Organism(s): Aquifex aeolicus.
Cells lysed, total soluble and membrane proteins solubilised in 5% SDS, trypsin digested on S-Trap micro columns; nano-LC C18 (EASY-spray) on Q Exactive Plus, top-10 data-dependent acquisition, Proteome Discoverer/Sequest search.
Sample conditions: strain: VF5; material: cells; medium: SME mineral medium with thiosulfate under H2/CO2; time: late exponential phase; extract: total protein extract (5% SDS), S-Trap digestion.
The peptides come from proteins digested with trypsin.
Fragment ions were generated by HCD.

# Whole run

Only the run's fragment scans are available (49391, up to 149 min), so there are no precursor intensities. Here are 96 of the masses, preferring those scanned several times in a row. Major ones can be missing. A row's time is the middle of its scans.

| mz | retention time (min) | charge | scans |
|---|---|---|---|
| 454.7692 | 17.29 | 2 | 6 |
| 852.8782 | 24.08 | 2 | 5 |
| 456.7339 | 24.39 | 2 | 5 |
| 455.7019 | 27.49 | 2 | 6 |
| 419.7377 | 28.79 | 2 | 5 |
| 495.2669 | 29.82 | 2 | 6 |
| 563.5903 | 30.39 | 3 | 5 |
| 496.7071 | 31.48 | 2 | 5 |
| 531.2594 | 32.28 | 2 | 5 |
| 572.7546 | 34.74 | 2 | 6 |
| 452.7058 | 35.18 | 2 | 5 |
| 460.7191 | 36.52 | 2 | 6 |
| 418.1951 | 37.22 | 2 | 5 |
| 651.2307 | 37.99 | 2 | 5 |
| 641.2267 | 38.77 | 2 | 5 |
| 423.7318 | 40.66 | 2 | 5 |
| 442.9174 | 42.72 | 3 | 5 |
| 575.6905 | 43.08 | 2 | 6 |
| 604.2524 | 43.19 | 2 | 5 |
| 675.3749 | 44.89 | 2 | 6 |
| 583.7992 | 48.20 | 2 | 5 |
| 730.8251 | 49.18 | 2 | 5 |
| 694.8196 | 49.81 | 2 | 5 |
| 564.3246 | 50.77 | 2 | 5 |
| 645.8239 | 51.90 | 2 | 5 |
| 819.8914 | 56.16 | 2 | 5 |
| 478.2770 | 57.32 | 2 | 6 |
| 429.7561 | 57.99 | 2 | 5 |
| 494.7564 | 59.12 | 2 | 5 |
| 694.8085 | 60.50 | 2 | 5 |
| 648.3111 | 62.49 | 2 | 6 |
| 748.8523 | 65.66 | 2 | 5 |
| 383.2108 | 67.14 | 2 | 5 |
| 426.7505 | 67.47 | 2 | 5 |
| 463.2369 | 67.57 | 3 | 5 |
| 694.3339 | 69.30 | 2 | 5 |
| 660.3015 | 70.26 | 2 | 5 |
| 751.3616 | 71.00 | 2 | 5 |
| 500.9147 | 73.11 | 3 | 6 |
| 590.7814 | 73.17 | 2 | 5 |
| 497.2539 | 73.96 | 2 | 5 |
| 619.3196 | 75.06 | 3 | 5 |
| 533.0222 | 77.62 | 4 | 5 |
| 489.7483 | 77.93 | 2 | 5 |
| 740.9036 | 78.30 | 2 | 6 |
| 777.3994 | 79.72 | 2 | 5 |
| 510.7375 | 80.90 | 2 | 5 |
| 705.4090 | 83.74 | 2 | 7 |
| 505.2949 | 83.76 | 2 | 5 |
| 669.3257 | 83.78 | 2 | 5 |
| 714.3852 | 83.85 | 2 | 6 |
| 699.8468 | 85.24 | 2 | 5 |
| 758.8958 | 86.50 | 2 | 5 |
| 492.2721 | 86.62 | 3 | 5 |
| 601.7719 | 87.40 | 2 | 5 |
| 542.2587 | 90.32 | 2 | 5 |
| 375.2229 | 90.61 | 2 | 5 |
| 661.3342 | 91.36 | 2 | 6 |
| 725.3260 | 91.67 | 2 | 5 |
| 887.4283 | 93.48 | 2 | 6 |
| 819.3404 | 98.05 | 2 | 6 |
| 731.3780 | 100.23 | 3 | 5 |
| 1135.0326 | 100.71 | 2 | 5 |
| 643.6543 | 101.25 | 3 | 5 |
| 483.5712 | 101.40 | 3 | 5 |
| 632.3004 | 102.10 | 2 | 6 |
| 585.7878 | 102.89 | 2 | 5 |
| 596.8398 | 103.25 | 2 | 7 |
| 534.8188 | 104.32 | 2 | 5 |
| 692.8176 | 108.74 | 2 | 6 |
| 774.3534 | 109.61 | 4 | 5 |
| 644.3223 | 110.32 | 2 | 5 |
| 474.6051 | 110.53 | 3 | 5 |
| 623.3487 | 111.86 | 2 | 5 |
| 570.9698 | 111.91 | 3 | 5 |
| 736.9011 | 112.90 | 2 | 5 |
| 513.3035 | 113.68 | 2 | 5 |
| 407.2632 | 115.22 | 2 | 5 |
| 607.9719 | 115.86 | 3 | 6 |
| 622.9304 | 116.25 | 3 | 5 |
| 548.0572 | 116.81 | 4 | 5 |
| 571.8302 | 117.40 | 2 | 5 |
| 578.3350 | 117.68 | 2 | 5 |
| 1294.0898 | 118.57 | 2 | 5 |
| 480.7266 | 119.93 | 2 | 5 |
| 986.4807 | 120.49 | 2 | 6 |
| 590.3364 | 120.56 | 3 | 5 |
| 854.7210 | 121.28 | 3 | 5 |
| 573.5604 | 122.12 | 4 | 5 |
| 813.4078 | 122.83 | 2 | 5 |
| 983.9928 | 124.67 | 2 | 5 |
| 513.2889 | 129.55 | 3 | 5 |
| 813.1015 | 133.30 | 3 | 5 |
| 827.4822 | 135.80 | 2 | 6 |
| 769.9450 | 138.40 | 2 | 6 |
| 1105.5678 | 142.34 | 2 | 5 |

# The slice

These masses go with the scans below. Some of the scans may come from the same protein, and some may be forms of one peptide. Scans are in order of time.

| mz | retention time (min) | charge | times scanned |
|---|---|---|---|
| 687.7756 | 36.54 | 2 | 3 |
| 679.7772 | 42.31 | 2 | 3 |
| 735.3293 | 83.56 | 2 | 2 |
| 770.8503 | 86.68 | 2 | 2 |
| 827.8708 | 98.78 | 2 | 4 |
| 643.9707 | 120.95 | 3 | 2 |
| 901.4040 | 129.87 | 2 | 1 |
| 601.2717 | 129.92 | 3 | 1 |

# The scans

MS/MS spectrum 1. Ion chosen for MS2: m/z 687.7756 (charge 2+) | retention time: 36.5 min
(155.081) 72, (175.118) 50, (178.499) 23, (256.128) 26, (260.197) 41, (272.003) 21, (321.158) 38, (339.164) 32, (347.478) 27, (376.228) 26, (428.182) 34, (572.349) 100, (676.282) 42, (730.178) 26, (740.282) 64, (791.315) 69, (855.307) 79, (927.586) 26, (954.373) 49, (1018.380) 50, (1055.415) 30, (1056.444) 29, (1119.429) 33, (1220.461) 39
Proposed sequence: GPTTYN(deam)SC(cam)GNM(ox)R 99%
Source protein: Hydrogenase small subunit (mbhS1, O66894)
Annotated peaks:
175.118 → y1 +R
740.282 → y6
855.307 → y7 +N(deam)
1018.380 → y8 +Y
1119.429 → y9 +T
1220.461 → y10 +T
155.081 → b2 +GP
256.128 → b3 +T
676.282 → y6-CH4SO
954.373 → y8-CH4SO
1055.415 → y9-CH4SO
339.164 → b4-H2O

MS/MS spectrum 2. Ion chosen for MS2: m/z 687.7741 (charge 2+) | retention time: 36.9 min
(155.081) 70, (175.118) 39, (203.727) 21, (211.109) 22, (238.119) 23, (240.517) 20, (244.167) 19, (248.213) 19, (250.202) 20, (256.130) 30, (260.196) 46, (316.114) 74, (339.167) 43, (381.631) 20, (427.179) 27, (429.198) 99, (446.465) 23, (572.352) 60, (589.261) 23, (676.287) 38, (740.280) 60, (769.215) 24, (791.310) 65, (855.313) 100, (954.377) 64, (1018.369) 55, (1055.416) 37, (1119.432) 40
Same precursor as scan 1 and at about the same time. The peaks in common include scan 1's b2, b3, y1, y6, y7, y8 and y9.
Proposed sequence: GPTTYN(deam)SC(cam)GNM(ox)R 99%
Source protein: Hydrogenase small subunit (mbhS1, O66894)
Annotated peaks:
175.118 → y1 +R
740.280 → y6
855.313 → y7 +N(deam)
1018.369 → y8 +Y
1119.432 → y9 +T
155.081 → b2 +GP
256.130 → b3 +T
791.310 → y7-CH4SO
954.377 → y8-CH4SO
1055.416 → y9-CH4SO
238.119 → b3-H2O
339.167 → b4-H2O

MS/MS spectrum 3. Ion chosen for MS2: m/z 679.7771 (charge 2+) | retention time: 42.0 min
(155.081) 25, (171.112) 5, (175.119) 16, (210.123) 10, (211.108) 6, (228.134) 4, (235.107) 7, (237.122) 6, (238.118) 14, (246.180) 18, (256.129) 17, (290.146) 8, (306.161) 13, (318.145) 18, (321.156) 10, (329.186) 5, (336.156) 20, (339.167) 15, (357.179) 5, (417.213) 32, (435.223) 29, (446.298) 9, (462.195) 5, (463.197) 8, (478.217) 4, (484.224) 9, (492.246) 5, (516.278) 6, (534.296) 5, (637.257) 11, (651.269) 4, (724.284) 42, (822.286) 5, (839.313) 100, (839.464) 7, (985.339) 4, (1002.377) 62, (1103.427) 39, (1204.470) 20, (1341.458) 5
Compared with scan 2, this peptide measures about 15.99 Da lighter. Recurring here: that scan's b2, b3 and y1. Shifted by that mass: that scan's y6 to 724.284, y7 to 839.313, y8 to 1002.377, y9 to 1103.427.
Proposed sequence: GPTTYN(deam)SC(cam)GNMR 95%
Source protein: Hydrogenase small subunit (mbhS1, O66894)
Annotated peaks:
175.119 → y1 +R
306.161 → y2 +M
637.257 → y5 +C(cam)GN
724.284 → y6 +S
839.313 → y7 +N(deam)
1002.377 → y8 +Y
1103.427 → y9 +T
1204.470 → y10 +T
651.269 → y11++ +P
155.081 → b2 +GP
256.129 → b3 +T
357.179 → b4 +T
822.286 → y7-NH3
985.339 → y8-NH3
238.118 → b3-H2O
339.167 → b4-H2O
228.134 → a3

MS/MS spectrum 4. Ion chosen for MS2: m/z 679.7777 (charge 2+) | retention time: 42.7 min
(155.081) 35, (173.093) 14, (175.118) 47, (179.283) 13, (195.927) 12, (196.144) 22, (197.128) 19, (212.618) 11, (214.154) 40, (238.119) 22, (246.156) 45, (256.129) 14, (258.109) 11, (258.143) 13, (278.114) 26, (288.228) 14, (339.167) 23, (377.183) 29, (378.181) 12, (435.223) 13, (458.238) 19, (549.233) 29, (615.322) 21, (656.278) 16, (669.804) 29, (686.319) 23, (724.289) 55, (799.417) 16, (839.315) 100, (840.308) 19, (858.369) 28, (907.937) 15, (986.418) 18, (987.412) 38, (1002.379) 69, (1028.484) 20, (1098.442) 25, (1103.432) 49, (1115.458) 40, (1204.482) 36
Same precursor as scan 3. Shared peaks include that scan's b2, b3, y1, y6, y7, y8, y9 and y10.
Proposed sequence: GPTTYN(deam)SC(cam)GNMR 99%
Source protein: Hydrogenase small subunit (mbhS1, O66894)
Annotated peaks:
175.118 → y1 +R
724.289 → y6
839.315 → y7 +N(deam)
1002.379 → y8 +Y
1103.432 → y9 +T
1204.482 → y10 +T
155.081 → b2 +GP
256.129 → b3 +T
238.119 → b3-H2O
339.167 → b4-H2O

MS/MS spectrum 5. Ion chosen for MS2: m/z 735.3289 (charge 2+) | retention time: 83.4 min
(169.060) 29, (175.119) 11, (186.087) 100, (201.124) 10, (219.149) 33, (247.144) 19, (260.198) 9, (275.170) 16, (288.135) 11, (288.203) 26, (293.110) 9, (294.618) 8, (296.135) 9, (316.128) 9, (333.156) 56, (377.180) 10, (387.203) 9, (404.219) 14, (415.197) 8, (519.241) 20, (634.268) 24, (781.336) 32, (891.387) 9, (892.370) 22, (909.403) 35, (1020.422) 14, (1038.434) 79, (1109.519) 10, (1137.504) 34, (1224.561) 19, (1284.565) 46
Proposed sequence: GQFVEQFDDEGAK 99%
Source protein: Hydrogenase small subunit (mbhS1, O66894)
Annotated peaks:
275.170 → y3 +GAK
519.241 → y5 +DE
634.268 → y6 +D
781.336 → y7 +F
909.403 → y8 +Q
1038.434 → y9 +E
1137.504 → y10 +V
1284.565 → y11 +F
186.087 → b2 +GQ
333.156 → b3 +F
201.124 → y2-NH3
891.387 → y8-H2O
892.370 → y8-NH3
1020.422 → y9-H2O
169.060 → b2-NH3
316.128 → b3-NH3
415.197 → b4-NH3
219.149 → internal FV-CO
247.144 → internal FV

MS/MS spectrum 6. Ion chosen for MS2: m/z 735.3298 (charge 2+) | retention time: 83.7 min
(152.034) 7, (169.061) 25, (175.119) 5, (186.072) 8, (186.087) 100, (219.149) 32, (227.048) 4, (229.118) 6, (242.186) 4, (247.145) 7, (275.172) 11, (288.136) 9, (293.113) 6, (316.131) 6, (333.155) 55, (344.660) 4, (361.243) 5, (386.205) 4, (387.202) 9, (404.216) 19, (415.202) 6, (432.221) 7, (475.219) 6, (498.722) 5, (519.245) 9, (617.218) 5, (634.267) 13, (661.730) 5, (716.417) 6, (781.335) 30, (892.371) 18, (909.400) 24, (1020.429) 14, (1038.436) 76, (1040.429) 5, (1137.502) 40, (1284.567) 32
Same precursor as scan 5 and at about the same time. Shared peaks include scan 5's y3, y5, y6, y7, y8, y9, y10 and y11.
Proposed sequence: GQFVEQFDDEGAK 99%
Source protein: Hydrogenase small subunit (mbhS1, O66894)
Annotated peaks:
275.172 → y3 +GAK
404.216 → y4 +E
519.245 → y5 +D
634.267 → y6 +D
781.335 → y7 +F
909.400 → y8 +Q
1038.436 → y9 +E
1137.502 → y10 +V
1284.567 → y11 +F
186.087 → b2 +GQ
333.155 → b3 +F
432.221 → b4 +V
386.205 → y4-H2O
892.371 → y8-NH3
1020.429 → y9-H2O
169.061 → b2-NH3
316.131 → b3-NH3
415.202 → b4-NH3
219.149 → internal FV-CO
229.118 → internal VE
247.145 → internal FV

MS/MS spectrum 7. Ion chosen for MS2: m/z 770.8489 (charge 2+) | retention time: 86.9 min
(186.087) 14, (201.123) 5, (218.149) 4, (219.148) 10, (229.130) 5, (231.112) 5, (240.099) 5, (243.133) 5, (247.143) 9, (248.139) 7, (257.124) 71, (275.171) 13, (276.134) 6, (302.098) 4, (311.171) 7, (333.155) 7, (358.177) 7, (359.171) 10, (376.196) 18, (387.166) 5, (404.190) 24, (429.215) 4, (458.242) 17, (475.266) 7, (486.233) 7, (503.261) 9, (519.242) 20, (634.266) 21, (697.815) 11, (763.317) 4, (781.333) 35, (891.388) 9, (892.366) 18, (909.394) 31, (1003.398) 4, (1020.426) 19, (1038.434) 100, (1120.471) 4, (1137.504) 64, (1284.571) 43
Against scan 6, the neutral mass is about 71.04 Da heavier. The peaks in common include that scan's y3, y5, y6, y7, y8, y9 and y11. Shifted by that mass: scan 6's b2 to 257.124 (b3 here), b3 to 404.190 (b4 here), b4 to 503.261 (b5 here).
Proposed sequence: AGQFVEQFDDEGAK 99%
Source protein: Hydrogenase small subunit (mbhS1, O66894)
Annotated peaks:
218.149 → y2 +AK
275.171 → y3 +G
519.242 → y5 +DE
634.266 → y6 +D
781.333 → y7 +F
909.394 → y8 +Q
1038.434 → y9 +E
1284.571 → y11 +FV
257.124 → b3 +AGQ
404.190 → b4 +F
503.261 → b5 +V
201.123 → y2-NH3
763.317 → y7-H2O
891.388 → y8-H2O
892.366 → y8-NH3
1020.426 → y9-H2O
697.815 → y12-H2O++
240.099 → b3-NH3
387.166 → b4-NH3
486.233 → b5-NH3
229.130 → a3
376.196 → a4
475.266 → a5
186.087 → internal GQ
219.148 → internal FV-CO
247.143 → internal FV
248.139 → internal QF-CO
276.134 → internal QF
302.098 → internal DEG
333.155 → internal GQF

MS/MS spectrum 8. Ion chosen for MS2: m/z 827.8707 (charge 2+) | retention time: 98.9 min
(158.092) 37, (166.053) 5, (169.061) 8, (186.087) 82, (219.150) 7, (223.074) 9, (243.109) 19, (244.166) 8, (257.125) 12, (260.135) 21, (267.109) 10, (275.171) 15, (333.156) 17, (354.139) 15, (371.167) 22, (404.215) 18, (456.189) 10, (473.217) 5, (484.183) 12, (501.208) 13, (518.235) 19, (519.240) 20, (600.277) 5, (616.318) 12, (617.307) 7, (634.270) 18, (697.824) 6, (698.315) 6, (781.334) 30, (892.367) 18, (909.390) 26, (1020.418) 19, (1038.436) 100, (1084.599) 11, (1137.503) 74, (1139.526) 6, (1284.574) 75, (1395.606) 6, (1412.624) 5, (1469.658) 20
Relative to scan 7, the neutral mass is about 114.04 Da heavier. Recurring here: that scan's y3, y5, y6, y7, y8, y9 and y11. Shifted by that mass: scan 7's b3 to 371.167 (b4 here), b4 to 518.235 (b5 here), b5 to 617.307 (b6 here).
Proposed sequence: NAGQFVEQFDDEGAK 99%
Source protein: Hydrogenase small subunit (mbhS1, O66894)
Annotated peaks:
275.171 → y3 +GAK
404.215 → y4 +E
519.240 → y5 +D
634.270 → y6 +D
781.334 → y7 +F
909.390 → y8 +Q
1038.436 → y9 +E
1137.503 → y10 +V
1284.574 → y11 +F
1412.624 → y12 +Q
1469.658 → y13 +G
186.087 → b2 +NA
243.109 → b3 +G
371.167 → b4 +Q
518.235 → b5 +F
617.307 → b6 +V
892.367 → y8-NH3
1020.418 → y9-H2O
1395.606 → y12-NH3
169.061 → b2-NH3
354.139 → b4-NH3
501.208 → b5-NH3
600.277 → b6-NH3
158.092 → a2
257.125 → internal AGQ
333.156 → internal GQF

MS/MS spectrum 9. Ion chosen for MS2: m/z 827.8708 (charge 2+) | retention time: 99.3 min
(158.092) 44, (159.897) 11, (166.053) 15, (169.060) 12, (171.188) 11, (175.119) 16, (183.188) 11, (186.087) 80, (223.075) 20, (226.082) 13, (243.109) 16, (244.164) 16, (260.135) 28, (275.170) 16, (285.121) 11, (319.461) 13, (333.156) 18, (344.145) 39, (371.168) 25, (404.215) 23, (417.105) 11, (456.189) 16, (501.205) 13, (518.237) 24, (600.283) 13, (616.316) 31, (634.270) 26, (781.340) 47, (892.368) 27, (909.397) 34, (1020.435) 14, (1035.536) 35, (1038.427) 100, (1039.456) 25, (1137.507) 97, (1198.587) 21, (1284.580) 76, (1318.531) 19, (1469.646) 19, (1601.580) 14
The same precursor as scan 8 and at about the same time. The peaks in common include scan 8's y3, y4, y6, y7, y8, y10, y11 and y13.
Proposed sequence: NAGQFVEQFDDEGAK 99%
Source protein: Hydrogenase small subunit (mbhS1, O66894)
Annotated peaks:
275.170 → y3 +GAK
404.215 → y4 +E
634.270 → y6 +DD
781.340 → y7 +F
909.397 → y8 +Q
1137.507 → y10 +VE
1284.580 → y11 +F
1469.646 → y13 +GQ
186.087 → b2 +NA
243.109 → b3 +G
371.168 → b4 +Q
518.237 → b5 +F
892.368 → y8-NH3
1020.435 → y9-H2O
169.060 → b2-NH3
226.082 → b3-NH3
501.205 → b5-NH3
600.283 → b6-NH3
158.092 → a2
333.156 → internal GQF

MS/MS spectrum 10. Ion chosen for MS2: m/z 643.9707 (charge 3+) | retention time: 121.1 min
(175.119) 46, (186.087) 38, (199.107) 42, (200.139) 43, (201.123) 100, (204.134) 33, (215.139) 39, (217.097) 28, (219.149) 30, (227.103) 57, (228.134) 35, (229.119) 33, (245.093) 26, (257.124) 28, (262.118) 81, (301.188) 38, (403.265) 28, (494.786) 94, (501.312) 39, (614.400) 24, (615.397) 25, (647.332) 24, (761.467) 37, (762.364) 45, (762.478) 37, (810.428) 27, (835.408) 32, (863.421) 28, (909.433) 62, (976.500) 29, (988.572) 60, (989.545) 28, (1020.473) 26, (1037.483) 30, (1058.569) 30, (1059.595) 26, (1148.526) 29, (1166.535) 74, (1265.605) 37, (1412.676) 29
Proposed sequence: FNAGQFVEQFDDEGAKK 99%
Source protein: Hydrogenase small subunit (mbhS1, O66894)
Annotated peaks:
403.265 → y4
647.332 → y6 +DE
762.364 → y7 +D
909.433 → y8 +F
1037.483 → y9 +Q
1166.535 → y10 +E
1265.605 → y11 +V
1412.676 → y12 +F
262.118 → b2 +FN
1020.473 → y9-NH3
1148.526 → y10-H2O
245.093 → b2-NH3
257.124 → internal AGQ

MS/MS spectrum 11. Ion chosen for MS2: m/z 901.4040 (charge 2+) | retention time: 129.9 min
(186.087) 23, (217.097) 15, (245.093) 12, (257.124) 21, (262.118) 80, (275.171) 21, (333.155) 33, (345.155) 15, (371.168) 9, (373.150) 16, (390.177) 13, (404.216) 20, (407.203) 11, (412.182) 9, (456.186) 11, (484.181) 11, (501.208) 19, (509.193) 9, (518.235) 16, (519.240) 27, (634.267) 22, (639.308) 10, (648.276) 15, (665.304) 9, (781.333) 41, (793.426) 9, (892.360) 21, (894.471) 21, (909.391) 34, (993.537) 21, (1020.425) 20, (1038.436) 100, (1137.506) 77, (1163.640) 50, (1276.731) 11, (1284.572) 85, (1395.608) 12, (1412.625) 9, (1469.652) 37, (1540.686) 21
Compared with scan 10, this peptide measures about 128.10 Da lighter. Recurring here: that scan's b2. Shifted by that mass: that scan's y4 to 275.171 (y3 here), y6 to 519.240 (y5 here), y7 to 634.267 (y6 here), y8 to 781.333 (y7 here), y9 to 909.391 (y8 here).
Proposed sequence: FNAGQFVEQFDDEGAK 99%
Source protein: Hydrogenase small subunit (mbhS1, O66894)
Annotated peaks:
275.171 → y3 +GAK
404.216 → y4 +E
519.240 → y5 +D
634.267 → y6 +D
781.333 → y7 +F
909.391 → y8 +Q
1038.436 → y9 +E
1137.506 → y10 +V
1284.572 → y11 +F
1412.625 → y12 +Q
1469.652 → y13 +G
1540.686 → y14 +A
262.118 → b2 +FN
333.155 → b3 +A
390.177 → b4 +G
518.235 → b5 +Q
665.304 → b6 +F
892.360 → y8-NH3
1020.425 → y9-H2O
1395.608 → y12-NH3
245.093 → b2-NH3
373.150 → b4-NH3
501.208 → b5-NH3
648.276 → b6-NH3
186.087 → internal NA
257.124 → internal AGQ
371.168 → internal NAGQ

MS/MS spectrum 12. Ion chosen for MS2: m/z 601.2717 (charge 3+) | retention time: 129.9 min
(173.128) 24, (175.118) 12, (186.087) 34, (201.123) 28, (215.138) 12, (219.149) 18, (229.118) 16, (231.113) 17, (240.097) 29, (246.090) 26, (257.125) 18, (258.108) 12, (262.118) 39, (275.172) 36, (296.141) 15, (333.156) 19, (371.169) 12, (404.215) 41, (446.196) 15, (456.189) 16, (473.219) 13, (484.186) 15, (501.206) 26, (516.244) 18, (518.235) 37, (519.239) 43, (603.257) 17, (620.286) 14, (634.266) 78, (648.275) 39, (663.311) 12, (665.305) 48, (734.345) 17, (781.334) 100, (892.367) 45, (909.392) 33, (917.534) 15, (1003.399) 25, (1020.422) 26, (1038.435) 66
Same neutral mass as scan 11, at another charge and at about the same time. Recurring here: scan 11's b6, y3, y4, y5, y6, y7, y8 and y9.
Proposed sequence: FNAGQFVEQFDDEGAK 99%
Source protein: Hydrogenase small subunit (mbhS1, O66894)
Annotated peaks:
275.172 → y3 +GAK
404.215 → y4 +E
519.239 → y5 +D
634.266 → y6 +D
781.334 → y7 +F
909.392 → y8 +Q
1038.435 → y9 +E
262.118 → b2 +FN
333.156 → b3 +A
518.235 → b5 +GQ
665.305 → b6 +F
201.123 → y2-NH3
892.367 → y8-NH3
446.196 → y8-H2O++
1020.422 → y9-H2O
501.206 → b5-NH3
648.275 → b6-NH3
186.087 → internal NA
229.118 → internal VE
240.097 → internal EQ-H2O
257.125 → internal AGQ
258.108 → internal EQ
371.169 → internal NAGQ

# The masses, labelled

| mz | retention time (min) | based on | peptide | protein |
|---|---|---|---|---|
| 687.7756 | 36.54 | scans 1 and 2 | GPTTYN(deam)SC(cam)GNM(ox)R | mbhS1 |
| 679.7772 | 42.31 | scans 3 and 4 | GPTTYN(deam)SC(cam)GNMR | mbhS1 |
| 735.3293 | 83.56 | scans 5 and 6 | GQFVEQFDDEGAK | mbhS1 |
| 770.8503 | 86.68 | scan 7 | AGQFVEQFDDEGAK | mbhS1 |
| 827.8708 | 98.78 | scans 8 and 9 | NAGQFVEQFDDEGAK | mbhS1 |
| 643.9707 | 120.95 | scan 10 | FNAGQFVEQFDDEGAKK | mbhS1 |
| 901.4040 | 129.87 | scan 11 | FNAGQFVEQFDDEGAK | mbhS1 |
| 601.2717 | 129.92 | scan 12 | FNAGQFVEQFDDEGAK | mbhS1 |

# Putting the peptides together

- Scans 1, 2, 3, 4, 5, 6, 7, 8, 9, 10, 11 and 12: 6 peptides of Hydrogenase small subunit (mbhS1, O66894). These scans cover residues 238-254 and 265-276 of its 353 residues.